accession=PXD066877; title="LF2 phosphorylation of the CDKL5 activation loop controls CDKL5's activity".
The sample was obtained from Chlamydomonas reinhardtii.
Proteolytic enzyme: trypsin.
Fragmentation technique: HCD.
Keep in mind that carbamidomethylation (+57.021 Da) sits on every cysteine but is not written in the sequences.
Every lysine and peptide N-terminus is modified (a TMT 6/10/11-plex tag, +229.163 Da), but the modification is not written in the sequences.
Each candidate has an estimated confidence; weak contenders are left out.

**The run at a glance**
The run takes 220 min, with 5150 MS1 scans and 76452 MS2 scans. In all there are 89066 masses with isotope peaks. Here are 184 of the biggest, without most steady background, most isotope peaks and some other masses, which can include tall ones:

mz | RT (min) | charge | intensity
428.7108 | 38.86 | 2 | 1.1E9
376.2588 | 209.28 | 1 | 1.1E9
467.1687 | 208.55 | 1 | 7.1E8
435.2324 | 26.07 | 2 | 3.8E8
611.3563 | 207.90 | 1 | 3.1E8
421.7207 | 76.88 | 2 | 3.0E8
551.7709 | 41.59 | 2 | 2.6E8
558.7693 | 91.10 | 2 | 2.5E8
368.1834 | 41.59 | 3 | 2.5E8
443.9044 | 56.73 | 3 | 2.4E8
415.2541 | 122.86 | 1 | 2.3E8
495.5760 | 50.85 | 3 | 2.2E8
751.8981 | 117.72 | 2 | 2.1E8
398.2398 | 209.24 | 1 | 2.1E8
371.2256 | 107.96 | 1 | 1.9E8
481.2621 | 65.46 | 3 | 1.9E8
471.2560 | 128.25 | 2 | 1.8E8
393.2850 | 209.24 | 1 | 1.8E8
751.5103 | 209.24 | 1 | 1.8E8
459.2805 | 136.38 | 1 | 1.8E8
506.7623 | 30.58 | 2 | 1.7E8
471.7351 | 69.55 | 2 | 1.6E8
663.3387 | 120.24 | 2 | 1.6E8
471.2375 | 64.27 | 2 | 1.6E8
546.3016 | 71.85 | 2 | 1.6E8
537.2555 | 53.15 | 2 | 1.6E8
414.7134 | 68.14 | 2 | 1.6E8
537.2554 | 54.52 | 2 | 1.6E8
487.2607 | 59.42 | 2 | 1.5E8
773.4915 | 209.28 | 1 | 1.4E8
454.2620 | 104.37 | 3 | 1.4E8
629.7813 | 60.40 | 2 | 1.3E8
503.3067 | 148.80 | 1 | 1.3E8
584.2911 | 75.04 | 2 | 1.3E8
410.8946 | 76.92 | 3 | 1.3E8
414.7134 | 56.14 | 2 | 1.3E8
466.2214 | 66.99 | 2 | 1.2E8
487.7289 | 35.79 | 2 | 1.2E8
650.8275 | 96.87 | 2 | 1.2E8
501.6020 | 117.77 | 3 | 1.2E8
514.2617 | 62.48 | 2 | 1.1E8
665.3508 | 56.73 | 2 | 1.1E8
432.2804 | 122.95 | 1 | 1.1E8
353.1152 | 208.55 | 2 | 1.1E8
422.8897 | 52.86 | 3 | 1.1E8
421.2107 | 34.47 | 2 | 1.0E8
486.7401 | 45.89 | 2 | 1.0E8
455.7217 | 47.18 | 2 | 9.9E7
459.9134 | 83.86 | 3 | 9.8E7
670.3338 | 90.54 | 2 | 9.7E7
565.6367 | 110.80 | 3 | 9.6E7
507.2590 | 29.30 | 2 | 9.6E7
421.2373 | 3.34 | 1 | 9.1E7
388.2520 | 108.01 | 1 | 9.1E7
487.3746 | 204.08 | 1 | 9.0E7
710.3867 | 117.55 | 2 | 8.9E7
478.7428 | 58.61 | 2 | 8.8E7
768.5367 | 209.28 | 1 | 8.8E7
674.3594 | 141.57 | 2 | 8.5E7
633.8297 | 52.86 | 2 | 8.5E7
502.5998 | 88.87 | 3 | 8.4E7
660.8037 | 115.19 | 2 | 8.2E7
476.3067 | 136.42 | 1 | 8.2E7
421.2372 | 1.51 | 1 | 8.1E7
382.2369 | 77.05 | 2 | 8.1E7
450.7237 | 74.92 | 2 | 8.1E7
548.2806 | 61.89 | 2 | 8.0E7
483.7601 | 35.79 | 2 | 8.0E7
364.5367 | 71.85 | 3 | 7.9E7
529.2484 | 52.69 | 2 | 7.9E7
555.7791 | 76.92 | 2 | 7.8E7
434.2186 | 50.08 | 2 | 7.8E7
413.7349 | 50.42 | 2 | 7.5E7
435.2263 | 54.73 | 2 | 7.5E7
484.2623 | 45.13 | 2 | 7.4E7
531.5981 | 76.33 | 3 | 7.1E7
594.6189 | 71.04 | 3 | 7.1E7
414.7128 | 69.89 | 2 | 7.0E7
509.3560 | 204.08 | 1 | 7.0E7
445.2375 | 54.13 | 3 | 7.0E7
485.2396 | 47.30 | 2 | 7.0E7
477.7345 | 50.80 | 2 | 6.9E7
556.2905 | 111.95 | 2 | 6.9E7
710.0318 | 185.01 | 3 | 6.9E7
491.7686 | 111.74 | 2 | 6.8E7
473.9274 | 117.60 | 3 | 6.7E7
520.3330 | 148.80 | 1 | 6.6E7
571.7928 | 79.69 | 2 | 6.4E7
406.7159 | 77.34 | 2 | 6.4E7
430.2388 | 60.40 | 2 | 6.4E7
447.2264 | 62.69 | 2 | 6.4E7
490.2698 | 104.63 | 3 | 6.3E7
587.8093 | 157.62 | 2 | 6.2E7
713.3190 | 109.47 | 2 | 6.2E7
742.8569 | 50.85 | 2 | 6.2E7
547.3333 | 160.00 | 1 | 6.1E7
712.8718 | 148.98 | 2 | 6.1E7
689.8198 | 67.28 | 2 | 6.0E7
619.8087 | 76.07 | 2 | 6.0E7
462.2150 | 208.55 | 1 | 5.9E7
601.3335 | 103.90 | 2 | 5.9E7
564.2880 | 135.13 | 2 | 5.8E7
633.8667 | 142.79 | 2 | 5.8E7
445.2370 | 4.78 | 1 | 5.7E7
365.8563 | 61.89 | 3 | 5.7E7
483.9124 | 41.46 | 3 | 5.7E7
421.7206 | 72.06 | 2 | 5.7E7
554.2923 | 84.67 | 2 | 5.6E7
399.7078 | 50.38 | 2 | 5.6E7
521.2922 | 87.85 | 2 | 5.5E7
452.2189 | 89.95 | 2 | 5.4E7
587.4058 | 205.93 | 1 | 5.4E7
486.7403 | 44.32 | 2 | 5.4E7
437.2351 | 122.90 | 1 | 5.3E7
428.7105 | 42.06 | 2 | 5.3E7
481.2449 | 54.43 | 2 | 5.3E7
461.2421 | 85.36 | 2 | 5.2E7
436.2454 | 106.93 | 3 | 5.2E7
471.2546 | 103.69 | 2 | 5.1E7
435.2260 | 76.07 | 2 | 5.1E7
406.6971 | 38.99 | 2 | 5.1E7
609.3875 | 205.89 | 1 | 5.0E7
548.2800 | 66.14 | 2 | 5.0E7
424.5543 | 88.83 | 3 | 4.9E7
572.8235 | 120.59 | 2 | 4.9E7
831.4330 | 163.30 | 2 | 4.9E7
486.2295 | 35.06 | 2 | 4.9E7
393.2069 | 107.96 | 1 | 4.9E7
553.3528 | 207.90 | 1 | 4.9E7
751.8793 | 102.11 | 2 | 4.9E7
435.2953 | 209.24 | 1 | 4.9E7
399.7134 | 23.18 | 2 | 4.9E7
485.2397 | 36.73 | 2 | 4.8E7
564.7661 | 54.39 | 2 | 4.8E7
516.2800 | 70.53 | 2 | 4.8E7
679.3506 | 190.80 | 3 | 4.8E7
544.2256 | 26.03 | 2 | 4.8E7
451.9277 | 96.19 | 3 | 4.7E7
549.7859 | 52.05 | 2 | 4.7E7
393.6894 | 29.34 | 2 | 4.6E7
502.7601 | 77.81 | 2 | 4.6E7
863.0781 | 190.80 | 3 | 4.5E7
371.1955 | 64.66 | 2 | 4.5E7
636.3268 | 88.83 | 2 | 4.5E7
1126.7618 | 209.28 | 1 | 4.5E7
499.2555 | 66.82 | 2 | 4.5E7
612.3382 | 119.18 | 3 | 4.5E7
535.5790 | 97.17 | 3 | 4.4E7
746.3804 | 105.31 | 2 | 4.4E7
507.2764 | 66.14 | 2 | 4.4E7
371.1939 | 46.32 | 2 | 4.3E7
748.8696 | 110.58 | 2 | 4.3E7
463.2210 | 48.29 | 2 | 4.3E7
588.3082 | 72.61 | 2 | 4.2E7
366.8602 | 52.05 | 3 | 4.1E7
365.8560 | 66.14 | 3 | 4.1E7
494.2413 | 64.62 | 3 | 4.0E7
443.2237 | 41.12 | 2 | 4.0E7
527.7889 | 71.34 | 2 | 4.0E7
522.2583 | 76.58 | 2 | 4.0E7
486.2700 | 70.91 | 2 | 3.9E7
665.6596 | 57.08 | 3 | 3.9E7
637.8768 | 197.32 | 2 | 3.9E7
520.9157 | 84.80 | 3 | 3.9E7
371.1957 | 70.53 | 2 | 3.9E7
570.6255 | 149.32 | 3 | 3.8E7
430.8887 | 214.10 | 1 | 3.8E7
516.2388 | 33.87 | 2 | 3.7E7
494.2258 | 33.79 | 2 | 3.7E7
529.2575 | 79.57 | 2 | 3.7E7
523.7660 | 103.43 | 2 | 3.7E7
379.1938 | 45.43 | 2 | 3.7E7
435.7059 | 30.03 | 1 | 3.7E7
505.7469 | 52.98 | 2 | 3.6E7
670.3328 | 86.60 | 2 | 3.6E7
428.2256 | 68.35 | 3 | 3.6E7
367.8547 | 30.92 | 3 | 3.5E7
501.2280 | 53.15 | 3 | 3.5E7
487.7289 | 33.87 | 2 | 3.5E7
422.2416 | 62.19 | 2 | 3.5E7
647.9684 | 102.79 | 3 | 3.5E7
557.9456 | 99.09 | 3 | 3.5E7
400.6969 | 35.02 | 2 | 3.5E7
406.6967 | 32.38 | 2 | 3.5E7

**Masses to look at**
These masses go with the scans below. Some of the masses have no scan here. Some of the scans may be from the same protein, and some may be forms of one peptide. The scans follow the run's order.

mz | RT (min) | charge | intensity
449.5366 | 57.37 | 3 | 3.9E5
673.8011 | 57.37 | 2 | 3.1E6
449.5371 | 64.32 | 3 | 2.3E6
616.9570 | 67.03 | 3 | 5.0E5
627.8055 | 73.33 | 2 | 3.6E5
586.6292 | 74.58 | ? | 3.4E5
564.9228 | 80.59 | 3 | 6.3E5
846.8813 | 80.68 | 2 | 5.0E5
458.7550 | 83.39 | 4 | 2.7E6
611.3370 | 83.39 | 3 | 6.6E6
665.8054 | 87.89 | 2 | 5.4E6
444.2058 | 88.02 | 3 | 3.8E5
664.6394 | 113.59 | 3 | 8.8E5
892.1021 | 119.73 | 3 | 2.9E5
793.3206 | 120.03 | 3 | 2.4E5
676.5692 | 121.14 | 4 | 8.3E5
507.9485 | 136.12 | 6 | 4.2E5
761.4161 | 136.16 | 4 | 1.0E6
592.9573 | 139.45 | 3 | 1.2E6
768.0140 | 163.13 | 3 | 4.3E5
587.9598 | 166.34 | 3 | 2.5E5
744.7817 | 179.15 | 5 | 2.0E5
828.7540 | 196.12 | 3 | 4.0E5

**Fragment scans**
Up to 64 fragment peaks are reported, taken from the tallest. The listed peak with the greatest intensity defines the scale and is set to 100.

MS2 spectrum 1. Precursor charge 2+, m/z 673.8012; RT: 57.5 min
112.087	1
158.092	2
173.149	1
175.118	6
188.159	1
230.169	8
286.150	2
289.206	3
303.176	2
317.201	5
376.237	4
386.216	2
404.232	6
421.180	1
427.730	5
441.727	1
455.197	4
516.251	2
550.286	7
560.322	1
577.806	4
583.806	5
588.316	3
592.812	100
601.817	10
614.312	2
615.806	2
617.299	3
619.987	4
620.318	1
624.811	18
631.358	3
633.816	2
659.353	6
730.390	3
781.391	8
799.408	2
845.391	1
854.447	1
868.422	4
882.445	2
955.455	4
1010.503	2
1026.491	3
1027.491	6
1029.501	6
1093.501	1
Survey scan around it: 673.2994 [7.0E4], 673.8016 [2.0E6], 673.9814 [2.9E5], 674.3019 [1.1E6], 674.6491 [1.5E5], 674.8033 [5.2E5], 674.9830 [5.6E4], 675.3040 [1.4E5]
Match: SSPSAAS(+79.97)M(+15.99)QR
Confidence: confident
Fragment annotation: 112.087 -> Imm-R-NH3, 158.092 -> y1-NH3, 175.118 -> y1, 230.169 -> whole tag, 286.150 -> y2-NH3, 289.206 -> a1, 303.176 -> y2, 317.201 -> b1, 376.237 -> a2, 404.232 -> b2, 560.322 -> a4, 588.316 -> b4, 624.811 -> precursor-H3PO4^2, 631.358 -> a5, 659.353 -> b5, 730.390 -> b6, 799.408 -> b7-H3PO4, 845.391 -> y8-H3PO4

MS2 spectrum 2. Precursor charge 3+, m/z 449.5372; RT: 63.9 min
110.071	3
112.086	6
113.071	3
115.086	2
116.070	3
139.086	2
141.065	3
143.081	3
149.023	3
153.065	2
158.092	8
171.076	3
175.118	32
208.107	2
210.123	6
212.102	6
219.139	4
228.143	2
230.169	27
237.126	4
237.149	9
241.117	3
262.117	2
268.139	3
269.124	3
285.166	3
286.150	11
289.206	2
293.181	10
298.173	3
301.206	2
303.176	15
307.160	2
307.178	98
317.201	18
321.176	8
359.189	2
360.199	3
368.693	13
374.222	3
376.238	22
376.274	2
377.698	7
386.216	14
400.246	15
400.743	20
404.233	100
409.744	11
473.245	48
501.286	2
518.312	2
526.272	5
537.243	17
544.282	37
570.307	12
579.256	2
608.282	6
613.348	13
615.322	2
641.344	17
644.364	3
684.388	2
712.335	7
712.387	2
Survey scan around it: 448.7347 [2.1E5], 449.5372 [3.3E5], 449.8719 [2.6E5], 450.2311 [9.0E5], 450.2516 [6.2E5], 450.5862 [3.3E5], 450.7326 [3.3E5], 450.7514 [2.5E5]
Same neutral mass as scan 1, at another charge, but 6 min later. A modification may sit on another residue here, which would move the fragments between the two sites. Shared peaks include that scan's b1, b2, y1 and y2.
Match: SSPS(+79.97)AASM(+15.99)QR
Confidence: confident
Fragment annotation: 112.086 -> Imm-R-NH3, 115.086 -> int AA-CO, 143.081 -> int AA, 158.092 -> y1-NH3, 175.118 -> y1, 230.169 -> whole tag, 237.126 -> y4-CH4SO^2, 269.124 -> y4^2, 285.166 -> y2-H2O, 286.150 -> y2-NH3, 289.206 -> a1, 303.176 -> y2, 317.201 -> b1, 376.238 -> a2, 386.216 -> y3-CH4SO, 404.233 -> b2, 473.245 -> y4-CH4SO, 501.286 -> b3, 537.243 -> y4, 544.282 -> y5-CH4SO, 570.307 -> b4-H3PO4, 608.282 -> y5, 615.322 -> y6-CH4SO, 641.344 -> b5-H3PO4, 712.387 -> b6-H3PO4

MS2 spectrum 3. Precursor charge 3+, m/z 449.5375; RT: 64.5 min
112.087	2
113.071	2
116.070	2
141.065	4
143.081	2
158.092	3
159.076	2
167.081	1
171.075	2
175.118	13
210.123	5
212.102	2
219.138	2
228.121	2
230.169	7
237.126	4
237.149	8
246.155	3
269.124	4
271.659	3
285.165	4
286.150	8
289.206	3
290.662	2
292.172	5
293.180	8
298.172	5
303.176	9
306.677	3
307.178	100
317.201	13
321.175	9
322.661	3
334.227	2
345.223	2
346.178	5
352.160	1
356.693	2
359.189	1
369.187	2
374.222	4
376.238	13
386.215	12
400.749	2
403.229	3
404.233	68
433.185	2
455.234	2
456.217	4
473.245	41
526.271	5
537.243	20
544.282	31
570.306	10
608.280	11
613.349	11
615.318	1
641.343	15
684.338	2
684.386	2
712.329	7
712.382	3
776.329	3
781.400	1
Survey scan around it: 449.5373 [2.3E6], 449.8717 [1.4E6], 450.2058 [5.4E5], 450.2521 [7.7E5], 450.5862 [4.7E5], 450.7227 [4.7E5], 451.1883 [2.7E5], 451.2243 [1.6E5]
Same precursor as scan 2. Recurring here: that scan's b1, b2, y1, y2, y4, y4^2 and y5.
Match: SSPS(+79.97)AASM(+15.99)QR
Confidence: probable
Fragment annotation: 112.087 -> Imm-R-NH3, 158.092 -> y1-NH3, 175.118 -> y1, 230.169 -> whole tag, 237.126 -> y4-CH4SO^2, 269.124 -> y4^2, 285.165 -> y2-H2O, 286.150 -> y2-NH3, 289.206 -> a1, 303.176 -> y2, 317.201 -> b1, 376.238 -> a2, 386.215 -> y3-CH4SO, 404.233 -> b2, 433.185 -> y3-NH3, 473.245 -> y4-CH4SO, 537.243 -> y4, 544.282 -> y5-CH4SO, 570.306 -> b4-H3PO4, 608.280 -> y5, 615.318 -> y6-CH4SO, 641.343 -> b5-H3PO4, 712.382 -> b6-H3PO4

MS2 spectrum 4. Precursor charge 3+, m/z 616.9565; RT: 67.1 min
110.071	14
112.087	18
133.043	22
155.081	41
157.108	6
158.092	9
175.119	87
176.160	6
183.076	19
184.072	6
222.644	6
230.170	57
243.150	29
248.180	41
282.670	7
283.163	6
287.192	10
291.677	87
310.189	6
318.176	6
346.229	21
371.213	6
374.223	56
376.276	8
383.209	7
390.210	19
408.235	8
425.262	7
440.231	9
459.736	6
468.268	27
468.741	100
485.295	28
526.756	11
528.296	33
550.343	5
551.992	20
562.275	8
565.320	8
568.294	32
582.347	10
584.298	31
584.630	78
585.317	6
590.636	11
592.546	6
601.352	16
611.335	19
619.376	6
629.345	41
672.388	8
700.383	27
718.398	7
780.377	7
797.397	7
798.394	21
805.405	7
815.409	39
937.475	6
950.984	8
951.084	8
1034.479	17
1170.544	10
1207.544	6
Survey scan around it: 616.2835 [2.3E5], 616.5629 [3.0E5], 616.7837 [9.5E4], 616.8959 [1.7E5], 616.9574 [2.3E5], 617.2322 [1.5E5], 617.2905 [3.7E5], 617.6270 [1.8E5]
Match: GSPGTAN(+0.98)GGGGGS(+79.97)PPGRR
Confidence: probable
Fragment annotation: 112.087 -> Imm-R-NH3, 155.081 -> int PG, 157.108 -> y1-H2O, 158.092 -> y1-NH3, 175.119 -> y1, 230.170 -> whole tag, 243.150 -> y4^2, 283.163 -> y5-NH3^2, 287.192 -> b1, 291.677 -> y5^2, 346.229 -> a2, 371.213 -> y3-NH3, 374.223 -> b2, 383.209 -> y8-H3PO4^2, 408.235 -> int PPGR, 440.231 -> y10-H3PO4^2, 468.268 -> y4-NH3, 468.741 -> y11-H3PO4^2, 485.295 -> y4, 528.296 -> b4, 565.320 -> y5-NH3, 582.347 -> y5, 584.298 -> precursor-H3PO4^3, 601.352 -> a5, 611.335 -> b5-H2O, 629.345 -> b5, 672.388 -> a6, 700.383 -> b6, 797.397 -> b7-H2O, 815.409 -> b7

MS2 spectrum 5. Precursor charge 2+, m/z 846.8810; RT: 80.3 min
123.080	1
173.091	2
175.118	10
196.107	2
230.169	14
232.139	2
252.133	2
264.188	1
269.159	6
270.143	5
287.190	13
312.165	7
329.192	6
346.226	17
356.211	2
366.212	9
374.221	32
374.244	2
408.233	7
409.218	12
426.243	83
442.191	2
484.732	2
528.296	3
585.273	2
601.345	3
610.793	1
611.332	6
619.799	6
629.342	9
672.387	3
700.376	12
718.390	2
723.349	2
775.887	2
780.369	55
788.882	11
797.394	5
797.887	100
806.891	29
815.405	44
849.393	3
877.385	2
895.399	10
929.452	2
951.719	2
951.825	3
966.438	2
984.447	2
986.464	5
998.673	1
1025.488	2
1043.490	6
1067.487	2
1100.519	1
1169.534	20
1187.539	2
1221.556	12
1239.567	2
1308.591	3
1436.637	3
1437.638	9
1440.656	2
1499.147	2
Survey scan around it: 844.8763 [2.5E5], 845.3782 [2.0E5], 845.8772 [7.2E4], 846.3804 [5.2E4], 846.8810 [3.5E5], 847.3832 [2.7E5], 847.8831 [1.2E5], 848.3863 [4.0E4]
Compared with scan 4, the neutral mass is about 156.10 Da lighter. The peaks in common include scan 4's b1, b2, b4, b5, b6, b7 and y1. Shifted by that mass: scan 4's y4 to 329.192 (y3 here), y5 to 426.243 (y4 here).
Match: GSPGTAN(+0.98)GGGGGS(+79.97)PPGR
Confidence: probable
Fragment annotation: 173.091 -> int TA, 175.118 -> y1, 230.169 -> whole tag, 232.139 -> y2, 252.133 -> int PPG, 287.190 -> b1, 312.165 -> y3-NH3, 329.192 -> y3, 346.226 -> a2, 356.211 -> b2-H2O, 374.221 -> b2, 408.233 -> y4-H2O, 409.218 -> y4-NH3, 426.243 -> y4, 442.191 -> int PGTAN(+0.98), 528.296 -> b4, 601.345 -> a5, 611.332 -> b5-H2O, 629.342 -> b5, 672.387 -> a6, 700.376 -> b6, 723.349 -> y9-H3PO4, 780.369 -> y10-H3PO4, 797.394 -> b7-H2O, 797.887 -> precursor-H3PO4^2, 815.405 -> b7, 895.399 -> y11-H3PO4, 929.452 -> b9, 966.438 -> y12-H3PO4, 986.464 -> b10, 1025.488 -> b11-H2O, 1043.490 -> b11, 1067.487 -> y13-H3PO4, 1100.519 -> b12, 1169.534 -> b13-H3PO4, 1221.556 -> y15-H3PO4, 1308.591 -> y16-H3PO4

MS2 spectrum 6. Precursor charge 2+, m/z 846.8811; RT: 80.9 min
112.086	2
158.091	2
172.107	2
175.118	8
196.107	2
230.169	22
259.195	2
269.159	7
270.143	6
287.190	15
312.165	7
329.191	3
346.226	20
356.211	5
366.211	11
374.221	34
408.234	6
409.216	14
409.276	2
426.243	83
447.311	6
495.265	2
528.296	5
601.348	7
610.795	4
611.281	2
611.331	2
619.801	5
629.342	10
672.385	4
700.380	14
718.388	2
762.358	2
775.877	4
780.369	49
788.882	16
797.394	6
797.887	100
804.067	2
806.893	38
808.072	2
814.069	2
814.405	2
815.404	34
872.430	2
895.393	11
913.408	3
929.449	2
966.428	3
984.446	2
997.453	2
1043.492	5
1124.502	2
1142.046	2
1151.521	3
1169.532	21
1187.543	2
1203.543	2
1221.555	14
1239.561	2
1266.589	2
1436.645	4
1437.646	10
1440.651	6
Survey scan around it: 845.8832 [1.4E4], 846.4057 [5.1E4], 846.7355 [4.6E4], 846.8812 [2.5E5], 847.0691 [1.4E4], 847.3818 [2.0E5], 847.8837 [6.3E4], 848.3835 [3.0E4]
The same precursor as scan 5. The peaks in common include scan 5's b5, b6, b7, b9, b11, y1, y3 and y4.
Match: GSPGTAN(+0.98)GGGGGS(+79.97)PPGR
Confidence: probable
Fragment annotation: 112.086 -> Imm-R-NH3, 158.091 -> y1-NH3, 175.118 -> y1, 230.169 -> whole tag, 259.195 -> a1, 287.190 -> b1, 312.165 -> y3-NH3, 329.191 -> y3, 346.226 -> a2, 356.211 -> b2-H2O, 374.221 -> b2, 408.234 -> y4-H2O, 409.216 -> y4-NH3, 426.243 -> y4, 495.265 -> y5-H3PO4, 528.296 -> b4, 601.348 -> a5, 611.281 -> y15-H3PO4^2, 611.331 -> b5-H2O, 629.342 -> b5, 672.385 -> a6, 700.380 -> b6, 780.369 -> y10-H3PO4, 797.394 -> b7-H2O, 797.887 -> precursor-H3PO4^2, 815.404 -> b7, 872.430 -> b8, 895.393 -> y11-H3PO4, 929.449 -> b9, 966.428 -> y12-H3PO4, 1043.492 -> b11, 1124.502 -> y14-H3PO4, 1169.532 -> b13-H3PO4, 1221.555 -> y15-H3PO4, 1266.589 -> b14-H3PO4

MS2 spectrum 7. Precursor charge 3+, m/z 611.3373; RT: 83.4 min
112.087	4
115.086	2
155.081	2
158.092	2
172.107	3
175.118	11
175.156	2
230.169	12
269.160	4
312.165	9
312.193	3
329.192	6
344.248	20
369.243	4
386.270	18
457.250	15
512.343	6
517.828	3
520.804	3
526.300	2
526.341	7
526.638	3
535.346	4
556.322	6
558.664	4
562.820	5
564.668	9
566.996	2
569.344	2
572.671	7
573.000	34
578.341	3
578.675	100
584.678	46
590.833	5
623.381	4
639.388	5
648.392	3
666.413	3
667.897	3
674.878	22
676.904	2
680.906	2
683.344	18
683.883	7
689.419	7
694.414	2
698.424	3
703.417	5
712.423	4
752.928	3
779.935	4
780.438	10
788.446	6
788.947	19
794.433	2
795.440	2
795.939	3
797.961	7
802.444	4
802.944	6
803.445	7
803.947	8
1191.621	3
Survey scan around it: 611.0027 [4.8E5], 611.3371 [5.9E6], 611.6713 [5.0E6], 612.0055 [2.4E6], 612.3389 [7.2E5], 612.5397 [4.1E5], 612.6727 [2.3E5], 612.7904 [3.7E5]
Match: RPAS(+79.97)AKPEGAPGR
Confidence: confident
Fragment annotation: 112.087 -> Imm-R-NH3, 155.081 -> int PG, 158.092 -> y1-NH3, 175.118 -> y1, 230.169 -> whole tag, 312.165 -> y3-NH3, 312.193 -> b4-H3PO4^2, 329.192 -> y3, 386.270 -> b1, 457.250 -> y5, 520.804 -> y8^2, 526.341 -> b6-H3PO4^2, 556.322 -> y9^2, 578.675 -> precursor-H3PO4^3, 590.833 -> y10-H3PO4^2, 623.381 -> b4-H3PO4, 639.388 -> b8-H3PO4^2, 667.897 -> b9-H3PO4^2, 674.878 -> y12-H3PO4^2, 683.344 -> y7, 694.414 -> b5-H3PO4, 703.417 -> b10-H3PO4^2

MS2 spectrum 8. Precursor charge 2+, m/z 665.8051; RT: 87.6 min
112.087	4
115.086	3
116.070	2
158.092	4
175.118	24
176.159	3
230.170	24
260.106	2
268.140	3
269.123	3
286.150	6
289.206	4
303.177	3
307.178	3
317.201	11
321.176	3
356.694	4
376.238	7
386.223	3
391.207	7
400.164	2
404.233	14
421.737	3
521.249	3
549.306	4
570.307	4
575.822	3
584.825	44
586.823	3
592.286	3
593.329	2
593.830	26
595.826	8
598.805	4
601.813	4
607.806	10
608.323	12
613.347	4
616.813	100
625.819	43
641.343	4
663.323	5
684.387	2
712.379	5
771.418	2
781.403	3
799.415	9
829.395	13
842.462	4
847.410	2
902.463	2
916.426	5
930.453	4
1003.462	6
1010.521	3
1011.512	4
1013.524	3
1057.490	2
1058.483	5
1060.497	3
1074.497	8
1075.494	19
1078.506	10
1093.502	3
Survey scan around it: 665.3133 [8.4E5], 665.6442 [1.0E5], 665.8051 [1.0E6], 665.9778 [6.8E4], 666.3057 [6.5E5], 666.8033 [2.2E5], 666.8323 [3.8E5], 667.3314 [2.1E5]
Against scan 1, this peptide measures about 15.99 Da lighter. Shared peaks include scan 1's b1, b2, y1 and y2.
Match: SSPS(+79.97)AASMQR
Confidence: probable
Fragment annotation: 112.087 -> Imm-R-NH3, 158.092 -> y1-NH3, 175.118 -> y1, 230.170 -> whole tag, 260.106 -> int MQ, 286.150 -> y2-NH3, 289.206 -> a1, 303.177 -> y2, 317.201 -> b1, 376.238 -> a2, 386.223 -> b2-H2O, 404.233 -> b2, 521.249 -> y4, 570.307 -> b4-H3PO4, 592.286 -> y5, 616.813 -> precursor-H3PO4^2, 641.343 -> b5-H3PO4, 663.323 -> y6, 712.379 -> b6-H3PO4, 799.415 -> b7-H3PO4, 829.395 -> y8-H3PO4, 916.426 -> y9-H3PO4, 930.453 -> b8-H3PO4

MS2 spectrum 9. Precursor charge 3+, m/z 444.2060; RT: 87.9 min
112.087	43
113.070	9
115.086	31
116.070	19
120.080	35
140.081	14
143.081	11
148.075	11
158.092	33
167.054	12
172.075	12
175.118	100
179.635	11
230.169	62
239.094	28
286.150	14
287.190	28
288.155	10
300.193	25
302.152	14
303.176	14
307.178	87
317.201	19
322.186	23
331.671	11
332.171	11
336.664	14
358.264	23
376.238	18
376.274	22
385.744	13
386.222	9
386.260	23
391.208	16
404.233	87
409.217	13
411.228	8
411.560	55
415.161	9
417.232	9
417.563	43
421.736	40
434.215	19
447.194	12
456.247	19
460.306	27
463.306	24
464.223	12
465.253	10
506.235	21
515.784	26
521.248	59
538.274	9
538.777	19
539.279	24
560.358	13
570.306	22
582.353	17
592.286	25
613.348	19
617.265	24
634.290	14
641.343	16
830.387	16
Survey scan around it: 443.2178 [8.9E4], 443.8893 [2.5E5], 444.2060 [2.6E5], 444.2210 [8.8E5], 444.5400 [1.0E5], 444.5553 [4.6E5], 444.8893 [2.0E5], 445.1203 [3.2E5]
The same neutral mass as scan 8, in a different charge state and at about the same time. Recurring here: scan 8's b1, b2, y1, y2, y4 and y5.
Match: SSPS(+79.97)AASMQR
Confidence: probable
Fragment annotation: 112.087 -> Imm-R-NH3, 158.092 -> y1-NH3, 175.118 -> y1, 230.169 -> whole tag, 286.150 -> y2-NH3, 303.176 -> y2, 317.201 -> b1, 376.238 -> a2, 386.222 -> b2-H2O, 404.233 -> b2, 434.215 -> y3, 521.248 -> y4, 570.306 -> b4-H3PO4, 592.286 -> y5, 641.343 -> b5-H3PO4

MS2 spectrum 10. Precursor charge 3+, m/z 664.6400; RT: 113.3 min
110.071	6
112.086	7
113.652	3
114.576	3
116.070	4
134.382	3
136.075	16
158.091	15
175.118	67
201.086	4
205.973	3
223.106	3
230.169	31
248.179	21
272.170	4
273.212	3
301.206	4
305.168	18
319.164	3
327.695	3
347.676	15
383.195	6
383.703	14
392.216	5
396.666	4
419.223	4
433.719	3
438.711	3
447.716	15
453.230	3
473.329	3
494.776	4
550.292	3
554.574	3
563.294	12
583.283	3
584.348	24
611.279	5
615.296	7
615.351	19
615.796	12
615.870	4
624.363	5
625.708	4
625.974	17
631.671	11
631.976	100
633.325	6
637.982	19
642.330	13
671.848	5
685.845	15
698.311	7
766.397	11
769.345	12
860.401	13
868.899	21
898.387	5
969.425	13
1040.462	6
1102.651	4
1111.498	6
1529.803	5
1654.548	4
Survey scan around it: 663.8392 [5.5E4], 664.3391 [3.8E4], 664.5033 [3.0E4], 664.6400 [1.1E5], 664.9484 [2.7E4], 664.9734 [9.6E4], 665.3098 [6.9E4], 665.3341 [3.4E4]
Match: AQS(+79.97)REAAAEASSYADR
Confidence: confident
Fragment annotation: 112.086 -> Imm-R-NH3, 136.075 -> Imm-Y, 158.091 -> y1-NH3, 175.118 -> y1, 201.086 -> int EA, 230.169 -> whole tag, 273.212 -> a1, 301.206 -> b1, 327.695 -> b4-H3PO4^2, 392.216 -> b5-H3PO4^2, 563.294 -> b9-H3PO4^2, 611.279 -> y5, 631.976 -> precursor-H3PO4^3, 642.330 -> b11-H3PO4^2, 685.845 -> b12-H3PO4^2, 698.311 -> y6, 769.345 -> y7, 860.401 -> b15-H3PO4^2, 898.387 -> y8, 969.425 -> y9, 1040.462 -> y10, 1111.498 -> y11

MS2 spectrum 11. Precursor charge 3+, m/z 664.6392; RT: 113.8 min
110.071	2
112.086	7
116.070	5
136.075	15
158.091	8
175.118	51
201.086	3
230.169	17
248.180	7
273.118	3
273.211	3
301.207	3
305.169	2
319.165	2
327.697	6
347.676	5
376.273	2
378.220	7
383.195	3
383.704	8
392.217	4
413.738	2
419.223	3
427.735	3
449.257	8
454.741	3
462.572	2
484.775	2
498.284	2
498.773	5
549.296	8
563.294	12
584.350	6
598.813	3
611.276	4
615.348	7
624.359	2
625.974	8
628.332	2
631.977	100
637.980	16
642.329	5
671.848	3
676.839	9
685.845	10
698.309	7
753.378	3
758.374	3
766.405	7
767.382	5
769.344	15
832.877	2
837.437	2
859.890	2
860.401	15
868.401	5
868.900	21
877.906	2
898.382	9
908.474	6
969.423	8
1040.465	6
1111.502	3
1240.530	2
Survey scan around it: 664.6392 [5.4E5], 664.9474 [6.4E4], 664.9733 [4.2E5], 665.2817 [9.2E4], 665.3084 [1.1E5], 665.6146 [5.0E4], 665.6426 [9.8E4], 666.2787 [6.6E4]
The same precursor as scan 10. The peaks in common include scan 10's y1, y5, y6, y7, y8, y9, y10 and y11.
Match: AQS(+79.97)REAAAEASSYADR
Confidence: confident
Fragment annotation: 112.086 -> Imm-R-NH3, 136.075 -> Imm-Y, 158.091 -> y1-NH3, 175.118 -> y1, 201.086 -> int EA, 230.169 -> whole tag, 273.118 -> y2-NH3, 273.211 -> a1, 301.207 -> b1, 327.697 -> b4-H3PO4^2, 392.217 -> b5-H3PO4^2, 427.735 -> b6-H3PO4^2, 498.284 -> b3-H3PO4, 498.773 -> b8-H3PO4^2, 563.294 -> b9-H3PO4^2, 598.813 -> b10-H3PO4^2, 611.276 -> y5, 631.977 -> precursor-H3PO4^3, 642.329 -> b11-H3PO4^2, 685.845 -> b12-H3PO4^2, 698.309 -> y6, 767.382 -> b13-H3PO4^2, 769.344 -> y7, 860.401 -> b15-H3PO4^2, 898.382 -> y8, 969.423 -> y9, 1040.465 -> y10, 1111.502 -> y11, 1240.530 -> y12

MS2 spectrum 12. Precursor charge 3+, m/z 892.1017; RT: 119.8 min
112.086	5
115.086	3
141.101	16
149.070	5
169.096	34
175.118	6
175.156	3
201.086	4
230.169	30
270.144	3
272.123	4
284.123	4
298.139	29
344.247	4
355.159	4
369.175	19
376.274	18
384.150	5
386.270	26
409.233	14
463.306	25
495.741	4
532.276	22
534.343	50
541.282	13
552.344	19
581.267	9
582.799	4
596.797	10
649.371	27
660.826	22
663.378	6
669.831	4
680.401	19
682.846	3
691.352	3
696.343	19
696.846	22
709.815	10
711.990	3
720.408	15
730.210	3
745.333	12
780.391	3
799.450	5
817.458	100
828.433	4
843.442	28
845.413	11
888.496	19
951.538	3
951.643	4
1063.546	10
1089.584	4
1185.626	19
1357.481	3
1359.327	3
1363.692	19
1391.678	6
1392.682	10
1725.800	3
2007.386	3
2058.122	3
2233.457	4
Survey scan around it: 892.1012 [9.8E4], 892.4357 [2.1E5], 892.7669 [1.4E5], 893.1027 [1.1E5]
Match: RPS(+79.97)QPNGDEAGAPAEAPADASK
Confidence: confident
Fragment annotation: 112.086 -> Imm-R-NH3, 141.101 -> int AP-CO, 169.096 -> int AP, 201.086 -> int EA, 230.169 -> whole tag, 272.123 -> int AEA, 284.123 -> int PAD, 298.139 -> int PAE, 355.159 -> int APAD, 369.175 -> int APAE, 376.274 -> y1, 384.150 -> int PNGD, 386.270 -> b1, 409.233 -> y6^2, 463.306 -> y2, 532.276 -> b8-H3PO4^2, 534.343 -> y3, 552.344 -> b3-H3PO4, 581.267 -> b8^2, 596.797 -> b9-H3PO4^2, 649.371 -> y4, 660.826 -> b11-H3PO4^2, 680.401 -> b4-H3PO4, 696.343 -> b12-H3PO4^2, 696.846 -> b12-H3PO4^2 iso1, 709.815 -> b11^2, 720.408 -> y5, 745.333 -> b12^2, 780.391 -> b14-H3PO4^2, 799.450 -> y6-H2O, 817.458 -> y6, 888.496 -> y7, 1063.546 -> b8-H3PO4, 1185.626 -> y10, 1391.678 -> b12-H3PO4

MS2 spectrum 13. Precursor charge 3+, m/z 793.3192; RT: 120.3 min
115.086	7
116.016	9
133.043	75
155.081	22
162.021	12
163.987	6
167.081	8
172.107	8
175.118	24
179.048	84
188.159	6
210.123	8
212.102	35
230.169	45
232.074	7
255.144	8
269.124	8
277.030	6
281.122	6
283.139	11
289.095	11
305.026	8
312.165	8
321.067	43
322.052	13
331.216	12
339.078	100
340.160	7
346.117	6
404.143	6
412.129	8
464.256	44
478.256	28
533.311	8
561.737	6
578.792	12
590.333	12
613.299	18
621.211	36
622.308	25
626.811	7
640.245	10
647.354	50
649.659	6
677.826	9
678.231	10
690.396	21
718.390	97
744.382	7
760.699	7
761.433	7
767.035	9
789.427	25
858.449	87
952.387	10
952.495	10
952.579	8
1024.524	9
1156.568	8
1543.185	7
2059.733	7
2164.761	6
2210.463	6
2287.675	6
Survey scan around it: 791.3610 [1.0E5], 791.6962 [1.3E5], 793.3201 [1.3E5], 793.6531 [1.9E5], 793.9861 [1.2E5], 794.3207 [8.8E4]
Match: TTTGGAAS(+79.97)PSNSAGACGPGGACC
Confidence: confident
Fragment annotation: 133.043 -> Imm-C(cam), 155.081 -> int GP, 179.048 -> y1, 212.102 -> int GPG, 230.169 -> whole tag, 232.074 -> int AC, 269.124 -> int GPGG, 283.139 -> int PGGA, 289.095 -> int GAC, 321.067 -> y2-H2O, 331.216 -> b1, 339.078 -> y2, 346.117 -> int GACG, 533.311 -> b3, 590.333 -> b4, 621.211 -> y6, 647.354 -> b5, 678.231 -> y7, 690.396 -> a6, 718.390 -> b6, 761.433 -> a7, 789.427 -> b7, 858.449 -> b8-H3PO4, 1156.568 -> b11-H3PO4

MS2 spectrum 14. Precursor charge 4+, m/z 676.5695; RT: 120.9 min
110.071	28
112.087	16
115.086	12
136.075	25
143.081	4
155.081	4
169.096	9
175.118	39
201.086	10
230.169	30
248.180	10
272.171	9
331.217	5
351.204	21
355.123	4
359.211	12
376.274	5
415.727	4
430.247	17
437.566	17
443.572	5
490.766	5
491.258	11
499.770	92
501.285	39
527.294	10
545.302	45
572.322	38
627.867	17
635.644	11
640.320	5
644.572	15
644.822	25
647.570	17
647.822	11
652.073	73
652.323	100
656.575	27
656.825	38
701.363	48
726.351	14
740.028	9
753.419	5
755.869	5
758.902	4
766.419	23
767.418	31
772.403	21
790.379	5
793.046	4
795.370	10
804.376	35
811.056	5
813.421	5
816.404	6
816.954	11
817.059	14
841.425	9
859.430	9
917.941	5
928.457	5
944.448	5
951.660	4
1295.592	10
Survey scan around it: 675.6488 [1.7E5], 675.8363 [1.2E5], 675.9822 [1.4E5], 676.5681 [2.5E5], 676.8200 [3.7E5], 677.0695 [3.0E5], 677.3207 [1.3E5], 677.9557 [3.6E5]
Match: EAAAEASSYADRSS(+79.97)PAERPSVSR
Confidence: probable
Alternative assignments: EAAAEASSYADRS(+79.97)SPAERPSVSR (unlikely)
The doubt is over which residue is modified.
Fragment annotation for the first candidate: 112.087 -> Imm-R-NH3, 115.086 -> int AA-CO, 136.075 -> Imm-Y, 143.081 -> int AA, 169.096 -> int PA, 175.118 -> y1, 201.086 -> int AE, 230.169 -> whole tag, 331.217 -> a1, 351.204 -> y6^2, 359.211 -> b1, 415.727 -> y7^2, 430.247 -> b2, 490.766 -> y9-H2O^2, 491.258 -> y9-NH3^2, 499.770 -> y9^2, 501.285 -> b3, 527.294 -> y5-H2O, 545.302 -> y5, 572.322 -> b4, 652.073 -> precursor-H3PO4^4, 652.323 -> precursor-H3PO4^4 iso1, 701.363 -> b5, 726.351 -> b12^2, 772.403 -> b6, 804.376 -> b14-H3PO4^2, 813.421 -> y7-NH3, 841.425 -> b7-H2O, 859.430 -> b7, 928.457 -> b8-H2O, 1295.592 -> b11

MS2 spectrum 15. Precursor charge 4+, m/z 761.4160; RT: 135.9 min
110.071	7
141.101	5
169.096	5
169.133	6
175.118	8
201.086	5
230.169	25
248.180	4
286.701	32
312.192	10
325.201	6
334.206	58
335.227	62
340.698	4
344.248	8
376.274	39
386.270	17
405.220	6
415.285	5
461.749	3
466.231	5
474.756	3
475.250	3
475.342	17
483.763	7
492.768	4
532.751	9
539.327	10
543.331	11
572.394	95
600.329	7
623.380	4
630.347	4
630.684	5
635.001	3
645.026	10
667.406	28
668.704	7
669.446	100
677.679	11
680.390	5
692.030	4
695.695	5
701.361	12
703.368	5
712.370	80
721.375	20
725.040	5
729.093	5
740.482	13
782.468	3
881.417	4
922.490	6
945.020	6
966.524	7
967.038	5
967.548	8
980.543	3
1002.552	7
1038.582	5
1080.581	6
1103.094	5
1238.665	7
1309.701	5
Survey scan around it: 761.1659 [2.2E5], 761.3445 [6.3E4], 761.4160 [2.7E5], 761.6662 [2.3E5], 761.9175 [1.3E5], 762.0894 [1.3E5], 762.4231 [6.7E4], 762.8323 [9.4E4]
Match: RPTTPS(+79.97)N(+0.98)GKPGAAAGAGAAEAPPVK via the M+1 peak
Confidence: probable
Fragment annotation: 141.101 -> int AP-CO, 169.096 -> int AP, 201.086 -> int AE, 230.169 -> whole tag, 286.701 -> y3^2, 334.206 -> b4-H2O^2, 335.227 -> y4^2, 376.274 -> y1, 386.270 -> b1, 415.285 -> int GK, 466.231 -> b6-H2O^2, 475.342 -> y2, 483.763 -> b7-H3PO4^2, 532.751 -> b7^2, 572.394 -> y3, 635.001 -> b15^3, 667.406 -> b4-H2O, 669.446 -> y4, 677.679 -> b17^3, 701.361 -> b18^3, 725.040 -> b19^3, 740.482 -> y5, 782.468 -> b5, 966.524 -> b7-H3PO4, 967.038 -> b17-H3PO4^2, 1002.552 -> b18-H3PO4^2, 1038.582 -> y19-NH3^2

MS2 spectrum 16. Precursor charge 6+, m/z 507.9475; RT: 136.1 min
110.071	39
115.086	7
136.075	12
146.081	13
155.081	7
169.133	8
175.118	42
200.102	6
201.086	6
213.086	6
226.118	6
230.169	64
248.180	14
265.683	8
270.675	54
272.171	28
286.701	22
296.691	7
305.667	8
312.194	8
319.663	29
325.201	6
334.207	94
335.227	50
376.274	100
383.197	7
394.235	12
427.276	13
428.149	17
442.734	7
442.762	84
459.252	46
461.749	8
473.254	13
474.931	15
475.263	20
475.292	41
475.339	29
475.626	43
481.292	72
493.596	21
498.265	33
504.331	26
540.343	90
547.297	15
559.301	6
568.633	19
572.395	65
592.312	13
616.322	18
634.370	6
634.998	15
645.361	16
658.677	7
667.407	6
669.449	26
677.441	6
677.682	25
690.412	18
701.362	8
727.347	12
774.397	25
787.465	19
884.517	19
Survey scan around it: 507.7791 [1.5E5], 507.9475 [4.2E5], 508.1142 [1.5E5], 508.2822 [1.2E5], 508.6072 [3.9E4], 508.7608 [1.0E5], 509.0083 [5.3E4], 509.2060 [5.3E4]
Match: RPTT(+79.97)PSNGKPGAAAGAGAAEAPPVK via the M+2 peak
Confidence: possible
Alternative assignments: RPT(+79.97)TPSN(+0.98)GKPGAAAGAGAAEAPPVK via the M+1 peak (unlikely); RPT(+79.97)TPSNGKPGAAAGAGAAEAPPVK via the M+2 peak (unlikely)
Fragment annotation for the first candidate: 200.102 -> int GAA, 226.118 -> int PGA, 230.169 -> whole tag, 286.701 -> y3^2, 334.207 -> b4-H3PO4^2, 335.227 -> y4^2, 376.274 -> y1, 383.197 -> b4^2, 475.339 -> y2, 572.395 -> y3, 634.370 -> y12^2, 667.407 -> b4-H3PO4, 669.449 -> y4, 690.412 -> b9-H3PO4^2

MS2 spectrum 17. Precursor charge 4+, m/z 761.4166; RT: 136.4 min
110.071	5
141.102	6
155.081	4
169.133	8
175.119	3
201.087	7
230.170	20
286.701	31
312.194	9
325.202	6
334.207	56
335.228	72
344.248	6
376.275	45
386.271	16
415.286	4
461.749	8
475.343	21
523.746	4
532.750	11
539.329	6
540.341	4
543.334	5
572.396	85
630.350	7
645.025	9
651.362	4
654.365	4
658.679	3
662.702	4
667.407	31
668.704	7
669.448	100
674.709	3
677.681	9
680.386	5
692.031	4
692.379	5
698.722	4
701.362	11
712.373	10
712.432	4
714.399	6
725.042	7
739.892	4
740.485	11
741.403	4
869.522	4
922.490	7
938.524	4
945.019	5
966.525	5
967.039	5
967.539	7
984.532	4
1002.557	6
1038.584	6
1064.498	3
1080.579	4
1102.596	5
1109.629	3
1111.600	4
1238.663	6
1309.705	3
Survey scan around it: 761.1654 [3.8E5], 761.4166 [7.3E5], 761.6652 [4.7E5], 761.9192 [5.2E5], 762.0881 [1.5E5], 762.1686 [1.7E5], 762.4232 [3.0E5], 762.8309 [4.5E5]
Match: RPT(+79.97)TPSN(+0.98)GKPGAAAGAGAAEAPPVK via the M+1 peak
Confidence: probable
Fragment annotation: 155.081 -> int PG, 201.087 -> int AE, 230.170 -> whole tag, 286.701 -> y3^2, 334.207 -> b4-H3PO4^2, 335.228 -> y4^2, 376.275 -> y1, 386.271 -> b1, 415.286 -> int GK, 475.343 -> y2, 523.746 -> b7-H2O^2, 532.750 -> b7^2, 572.396 -> y3, 658.679 -> b16^3, 667.407 -> b4-H3PO4, 669.448 -> y4, 677.681 -> b17^3, 701.362 -> b18^3, 714.399 -> int PSN(+0.98)GK, 725.042 -> b19^3, 739.892 -> b9^2, 740.485 -> y5, 869.522 -> y6, 938.524 -> b16-H3PO4^2, 966.525 -> b7-H3PO4, 967.039 -> b17-H3PO4^2, 967.539 -> b17-H3PO4^2 iso1, 1002.557 -> b18-H3PO4^2, 1038.584 -> y19-NH3^2, 1064.498 -> b7, 1102.596 -> b20-H3PO4^2

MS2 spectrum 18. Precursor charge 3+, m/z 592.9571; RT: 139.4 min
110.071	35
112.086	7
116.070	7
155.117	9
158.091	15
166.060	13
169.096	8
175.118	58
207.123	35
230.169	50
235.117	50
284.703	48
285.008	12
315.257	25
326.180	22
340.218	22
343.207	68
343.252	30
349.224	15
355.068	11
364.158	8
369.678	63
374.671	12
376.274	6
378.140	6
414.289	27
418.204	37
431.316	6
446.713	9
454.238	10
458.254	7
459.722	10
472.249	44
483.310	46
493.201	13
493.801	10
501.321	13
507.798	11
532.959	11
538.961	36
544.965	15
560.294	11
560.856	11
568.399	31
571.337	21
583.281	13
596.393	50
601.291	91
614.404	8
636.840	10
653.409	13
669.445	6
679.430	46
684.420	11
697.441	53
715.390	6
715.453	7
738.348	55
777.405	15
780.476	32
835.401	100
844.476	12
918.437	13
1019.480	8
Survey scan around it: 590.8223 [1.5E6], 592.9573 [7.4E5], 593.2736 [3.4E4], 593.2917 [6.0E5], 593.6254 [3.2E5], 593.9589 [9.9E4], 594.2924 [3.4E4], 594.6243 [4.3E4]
Match: IAS(+79.97)ITM(+15.99)PHEEPAR
Confidence: possible
Alternative assignments: IASIT(+79.97)M(+15.99)PHEEPAR (possible)
The doubt is over which residue is modified.
Fragment annotation for the first candidate: 110.071 -> Imm-H, 112.086 -> Imm-R-NH3, 158.091 -> y1-NH3, 169.096 -> int PA, 175.118 -> y1, 207.123 -> int PH-CO, 230.169 -> whole tag, 235.117 -> int PH, 315.257 -> a1, 326.180 -> y3-NH3, 343.207 -> y3, 343.252 -> b1, 364.158 -> int PHE, 369.678 -> y6^2, 414.289 -> b2, 418.204 -> y7^2, 454.238 -> y4-H2O, 472.249 -> y4, 483.310 -> b3-H3PO4, 493.201 -> int PHEE, 560.294 -> precursor-H3PO4^3, 583.281 -> y5-H2O, 596.393 -> b4-H3PO4, 601.291 -> y5, 697.441 -> b5-H3PO4, 738.348 -> y6, 777.405 -> b5-H2O, 835.401 -> y7, 844.476 -> b6-H3PO4, 918.437 -> y8-CH4SO, 1019.480 -> y9-CH4SO

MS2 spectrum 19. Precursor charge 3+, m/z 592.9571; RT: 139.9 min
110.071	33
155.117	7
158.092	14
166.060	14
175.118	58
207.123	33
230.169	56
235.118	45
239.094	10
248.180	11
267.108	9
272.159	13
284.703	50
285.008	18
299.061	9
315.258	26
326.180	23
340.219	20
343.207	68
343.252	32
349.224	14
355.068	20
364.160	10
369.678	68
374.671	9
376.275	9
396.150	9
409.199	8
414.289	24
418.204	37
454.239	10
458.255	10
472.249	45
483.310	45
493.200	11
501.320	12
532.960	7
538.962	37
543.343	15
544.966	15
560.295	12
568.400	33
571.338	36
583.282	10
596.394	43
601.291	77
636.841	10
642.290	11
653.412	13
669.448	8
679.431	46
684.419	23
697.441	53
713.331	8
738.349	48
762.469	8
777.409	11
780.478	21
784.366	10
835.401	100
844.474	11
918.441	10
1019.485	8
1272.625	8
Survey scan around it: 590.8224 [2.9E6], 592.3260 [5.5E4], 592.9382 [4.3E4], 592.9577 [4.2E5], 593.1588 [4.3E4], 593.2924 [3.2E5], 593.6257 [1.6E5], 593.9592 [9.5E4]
Match: IAS(+79.97)ITM(+15.99)PHEEPAR
Confidence: probable
Fragment annotation: 110.071 -> Imm-H, 158.092 -> y1-NH3, 175.118 -> y1, 207.123 -> int PH-CO, 230.169 -> whole tag, 235.118 -> int PH, 267.108 -> int HE, 315.258 -> a1, 326.180 -> y3-NH3, 343.207 -> y3, 343.252 -> b1, 364.160 -> int PHE, 369.678 -> y6^2, 396.150 -> int HEE, 409.199 -> y7-H2O^2, 414.289 -> b2, 418.204 -> y7^2, 454.239 -> y4-H2O, 472.249 -> y4, 483.310 -> b3-H3PO4, 493.200 -> int PHEE, 560.295 -> precursor-H3PO4^3, 583.282 -> y5-H2O, 596.394 -> b4-H3PO4, 601.291 -> y5, 697.441 -> b5-H3PO4, 738.349 -> y6, 777.409 -> b5-H2O, 835.401 -> y7, 844.474 -> b6-H3PO4, 918.441 -> y8-CH4SO, 1019.485 -> y9-CH4SO

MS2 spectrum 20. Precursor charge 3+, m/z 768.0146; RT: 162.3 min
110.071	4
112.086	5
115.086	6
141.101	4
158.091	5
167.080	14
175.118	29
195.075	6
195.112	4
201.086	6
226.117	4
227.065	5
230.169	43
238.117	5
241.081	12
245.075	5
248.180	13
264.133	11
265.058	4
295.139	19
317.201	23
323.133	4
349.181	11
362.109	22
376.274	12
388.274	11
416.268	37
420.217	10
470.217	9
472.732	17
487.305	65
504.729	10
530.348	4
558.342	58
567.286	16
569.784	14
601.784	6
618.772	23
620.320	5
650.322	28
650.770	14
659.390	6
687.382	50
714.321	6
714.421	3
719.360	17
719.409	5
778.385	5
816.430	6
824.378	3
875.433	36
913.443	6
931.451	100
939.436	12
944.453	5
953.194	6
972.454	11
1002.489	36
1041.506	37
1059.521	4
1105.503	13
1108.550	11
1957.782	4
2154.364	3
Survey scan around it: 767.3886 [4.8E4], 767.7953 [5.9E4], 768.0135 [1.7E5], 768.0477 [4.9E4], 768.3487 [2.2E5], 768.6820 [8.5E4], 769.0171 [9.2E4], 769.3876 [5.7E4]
Match: SVAAEEDAPPS(+79.97)PQM(+15.99)FASSR
Confidence: confident
Fragment annotation: 112.086 -> Imm-R-NH3, 158.091 -> y1-NH3, 175.118 -> y1, 195.112 -> int PP, 201.086 -> int AE, 226.117 -> int PQ, 227.065 -> int ED-H2O, 230.169 -> whole tag, 245.075 -> int ED, 265.058 -> int PS(+79.97), 317.201 -> b1, 349.181 -> y3, 362.109 -> int PPS(+79.97), 388.274 -> a2, 416.268 -> b2, 420.217 -> y4, 470.217 -> y8^2, 487.305 -> b3, 504.729 -> y9-H3PO4^2, 530.348 -> a4, 558.342 -> b4, 567.286 -> y5, 601.784 -> y11-H3PO4^2, 618.772 -> y11-CH4SO^2, 650.322 -> y6-CH4SO, 650.770 -> y11^2, 659.390 -> a5, 687.382 -> b5, 714.321 -> y6, 778.385 -> y7-CH4SO, 816.430 -> b6, 875.433 -> y8-CH4SO, 913.443 -> b7-H2O, 931.451 -> b7, 939.436 -> y8, 1002.489 -> b8, 1105.503 -> y10-H3PO4

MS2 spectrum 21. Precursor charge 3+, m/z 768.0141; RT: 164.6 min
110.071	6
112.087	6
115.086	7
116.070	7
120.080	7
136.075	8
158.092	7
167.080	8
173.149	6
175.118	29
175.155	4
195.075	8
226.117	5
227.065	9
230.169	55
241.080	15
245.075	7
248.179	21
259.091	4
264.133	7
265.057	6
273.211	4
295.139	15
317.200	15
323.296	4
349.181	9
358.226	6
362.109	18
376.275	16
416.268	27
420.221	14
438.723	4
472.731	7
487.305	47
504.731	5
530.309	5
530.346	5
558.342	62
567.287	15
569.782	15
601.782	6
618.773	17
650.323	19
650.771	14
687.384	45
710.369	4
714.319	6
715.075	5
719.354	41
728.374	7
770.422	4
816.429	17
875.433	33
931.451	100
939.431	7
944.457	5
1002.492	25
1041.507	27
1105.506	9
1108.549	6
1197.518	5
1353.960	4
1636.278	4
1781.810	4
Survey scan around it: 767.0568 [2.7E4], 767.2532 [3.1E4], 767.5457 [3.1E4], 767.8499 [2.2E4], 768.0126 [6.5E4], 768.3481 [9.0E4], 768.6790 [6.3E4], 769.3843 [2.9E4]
Same precursor as scan 20, but 2 min later. Recurring here: scan 20's b8, y1, y3, y4, y5, y6, y8 and y11^2.
Match: SVAAEEDAPPS(+79.97)PQM(+15.99)FASSR
Confidence: confident
Fragment annotation: 112.087 -> Imm-R-NH3, 120.080 -> Imm-F, 158.092 -> y1-NH3, 175.118 -> y1, 226.117 -> int PQ, 227.065 -> int ED-H2O, 230.169 -> whole tag, 241.080 -> int EE-H2O, 245.075 -> int ED, 259.091 -> int EE, 265.057 -> int PS(+79.97), 317.200 -> b1, 349.181 -> y3, 362.109 -> int PPS(+79.97), 416.268 -> b2, 420.221 -> y4, 487.305 -> b3, 504.731 -> y9-H3PO4^2, 530.346 -> a4, 558.342 -> b4, 567.287 -> y5, 601.782 -> y11-H3PO4^2, 618.773 -> y11-CH4SO^2, 650.323 -> y6-CH4SO, 650.771 -> y11^2, 687.384 -> b5, 714.319 -> y6, 816.429 -> b6, 875.433 -> y8-CH4SO, 931.451 -> b7, 939.431 -> y8, 1002.492 -> b8, 1105.506 -> y10-H3PO4

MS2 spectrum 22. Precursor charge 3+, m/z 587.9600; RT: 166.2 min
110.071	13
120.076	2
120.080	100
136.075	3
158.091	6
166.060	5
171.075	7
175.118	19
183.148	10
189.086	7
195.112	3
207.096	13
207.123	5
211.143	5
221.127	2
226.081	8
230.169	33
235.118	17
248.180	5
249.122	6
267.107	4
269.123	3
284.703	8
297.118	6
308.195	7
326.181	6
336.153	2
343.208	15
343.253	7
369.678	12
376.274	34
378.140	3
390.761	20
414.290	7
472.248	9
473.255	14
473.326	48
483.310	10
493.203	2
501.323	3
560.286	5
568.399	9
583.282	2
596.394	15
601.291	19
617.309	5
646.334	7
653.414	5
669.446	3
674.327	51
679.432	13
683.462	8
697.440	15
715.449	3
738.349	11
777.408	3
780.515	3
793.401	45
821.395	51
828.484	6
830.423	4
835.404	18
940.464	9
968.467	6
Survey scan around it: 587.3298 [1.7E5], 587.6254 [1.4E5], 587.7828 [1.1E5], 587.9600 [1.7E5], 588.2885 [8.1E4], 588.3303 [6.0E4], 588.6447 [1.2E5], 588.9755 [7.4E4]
Match: IAS(+79.97)ITMPHEEPAR via the M+1 peak
Confidence: probable
Alternative assignments: IASIT(+79.97)MPHEEPAR via the M+1 peak (unlikely)
The doubt is over which residue is modified.
Fragment annotation for the first candidate: 110.071 -> Imm-H, 158.091 -> y1-NH3, 175.118 -> y1, 230.169 -> whole tag, 326.181 -> y3-NH3, 343.208 -> y3, 343.253 -> b1, 369.678 -> y6^2, 414.290 -> b2, 472.248 -> y4, 483.310 -> b3-H3PO4, 493.203 -> int PHEE, 583.282 -> y5-H2O, 596.394 -> b4-H3PO4, 601.291 -> y5, 697.440 -> b5-H3PO4, 738.349 -> y6, 777.408 -> b5-H2O, 828.484 -> b6-H3PO4, 835.404 -> y7

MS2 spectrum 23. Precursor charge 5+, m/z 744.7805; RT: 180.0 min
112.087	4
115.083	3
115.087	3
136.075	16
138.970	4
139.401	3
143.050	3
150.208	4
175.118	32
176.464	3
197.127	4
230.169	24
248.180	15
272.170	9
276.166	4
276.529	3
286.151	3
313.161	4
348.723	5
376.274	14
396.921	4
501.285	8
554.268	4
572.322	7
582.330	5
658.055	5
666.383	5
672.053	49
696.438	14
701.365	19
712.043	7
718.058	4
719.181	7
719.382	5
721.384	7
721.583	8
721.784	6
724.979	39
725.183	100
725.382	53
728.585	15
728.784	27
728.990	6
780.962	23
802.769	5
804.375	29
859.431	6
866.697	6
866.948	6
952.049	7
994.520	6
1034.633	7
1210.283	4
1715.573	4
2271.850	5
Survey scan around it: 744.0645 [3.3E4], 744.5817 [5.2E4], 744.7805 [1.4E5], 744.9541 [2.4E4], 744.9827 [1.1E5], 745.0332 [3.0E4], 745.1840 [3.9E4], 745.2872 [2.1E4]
Match: EAAAEASSYADRSS(+79.97)PAERPSVSRPGALPPILTR via the M+1 peak
Confidence: possible
Alternative assignments: EAAAEASS(+79.97)YADRSSPAERPSVSRPGALPPILTR via the M+1 peak (unlikely); EAAAEASSYADRS(+79.97)SPAERPSVSRPGALPPILTR via the M+1 peak (unlikely); EAAAEASSY(+79.97)ADRSSPAERPSVSRPGALPPILTR via the M+1 peak (unlikely)
The doubt is over which residue is modified.
Fragment annotation for the first candidate: 112.087 -> Imm-R-NH3, 136.075 -> Imm-Y, 175.118 -> y1, 230.169 -> whole tag, 276.166 -> y2, 348.723 -> y6^2, 501.285 -> b3, 572.322 -> b4, 672.053 -> y19^3, 696.438 -> y6, 701.365 -> b5, 724.979 -> precursor-H3PO4^5, 725.183 -> precursor-H3PO4^5 iso1, 725.382 -> precursor-H3PO4^5 iso2, 780.962 -> y15^2, 804.375 -> b14-H3PO4^2, 859.431 -> b7, 1034.633 -> y10

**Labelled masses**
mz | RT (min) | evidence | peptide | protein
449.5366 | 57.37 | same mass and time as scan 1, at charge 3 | SSPSAAS(+79.97)M(+15.99)QR | Flagellar associated protein (A0A2K3DDV4)
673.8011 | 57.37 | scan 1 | SSPSAAS(+79.97)M(+15.99)QR | Flagellar associated protein (A0A2K3DDV4)
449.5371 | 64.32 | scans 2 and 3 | SSPS(+79.97)AASM(+15.99)QR | Flagellar associated protein (A0A2K3DDV4)
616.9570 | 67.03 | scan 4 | GSPGTAN(+0.98)GGGGGS(+79.97)PPGRR | Flagellar associated protein (A0A2K3DDV4)
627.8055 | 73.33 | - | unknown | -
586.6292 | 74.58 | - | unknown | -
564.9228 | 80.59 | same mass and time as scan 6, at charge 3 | GSPGTAN(+0.98)GGGGGS(+79.97)PPGR | Flagellar associated protein (A0A2K3DDV4)
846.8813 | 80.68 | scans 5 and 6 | GSPGTAN(+0.98)GGGGGS(+79.97)PPGR | Flagellar associated protein (A0A2K3DDV4)
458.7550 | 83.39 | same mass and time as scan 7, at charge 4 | RPAS(+79.97)AKPEGAPGR | Flagellar associated protein (A0A2K3DDV4)
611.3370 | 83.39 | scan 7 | RPAS(+79.97)AKPEGAPGR | Flagellar associated protein (A0A2K3DDV4)
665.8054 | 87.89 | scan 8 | SSPS(+79.97)AASMQR | Flagellar associated protein (A0A2K3DDV4)
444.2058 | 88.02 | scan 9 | SSPS(+79.97)AASMQR | Flagellar associated protein (A0A2K3DDV4)
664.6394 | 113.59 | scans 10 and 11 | AQS(+79.97)REAAAEASSYADR | Uncharacterized protein (A0A2K3D2E8)
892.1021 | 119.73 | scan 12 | RPS(+79.97)QPNGDEAGAPAEAPADASK | Uncharacterized protein (A0A2K3D2E8)
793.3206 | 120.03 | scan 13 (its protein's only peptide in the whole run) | TTTGGAAS(+79.97)PSNSAGACGPGGACC | Arsenite methyltransferase (A0A2K3D7F7) (rests on one peptide)
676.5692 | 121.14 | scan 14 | EAAAEASSYADRSS(+79.97)PAERPSVSR (site uncertain) | Uncharacterized protein (A0A2K3D2E8)
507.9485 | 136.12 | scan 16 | RPTT(+79.97)PSNGKPGAAAGAGAAEAPPVK via the M+2 peak (modification uncertain) | Flagellar associated protein (A0A2K3DDV4)
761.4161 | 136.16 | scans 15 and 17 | RPT(+79.97)TPSN(+0.98)GKPGAAAGAGAAEAPPVK via the M+1 peak | Flagellar associated protein (A0A2K3DDV4)
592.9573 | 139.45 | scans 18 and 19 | IAS(+79.97)ITM(+15.99)PHEEPAR | Uncharacterized protein (A0A2K3D2E8)
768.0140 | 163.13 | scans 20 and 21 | SVAAEEDAPPS(+79.97)PQM(+15.99)FASSR | Uncharacterized protein (A0A2K3D2E8)
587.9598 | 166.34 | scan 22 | IAS(+79.97)ITMPHEEPAR via the M+1 peak (site uncertain) | Uncharacterized protein (A0A2K3D2E8)
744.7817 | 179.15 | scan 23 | EAAAEASSYADRSS(+79.97)PAERPSVSRPGALPPILTR via the M+1 peak (site uncertain) | Uncharacterized protein (A0A2K3D2E8)
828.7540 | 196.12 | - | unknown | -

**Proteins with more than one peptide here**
- Scans 1, 2, 3, 4, 5, 6, 7, 8, 9, 15, 16 and 17: 5 peptides of Flagellar associated protein (CHLRE_09g387689v5, A0A2K3DDV4). These scans cover residues 1063-1090, 1192-1216 and 1555-1567 of its 1638 residues.
- Scans 10, 11, 12, 14, 18, 19, 20, 21, 22 and 23: 6 peptides of Uncharacterized protein (CHLRE_12g486208v5, A0A2K3D2E8). These scans cover residues 135-193, 200-218 and 326-338 of its 373 residues.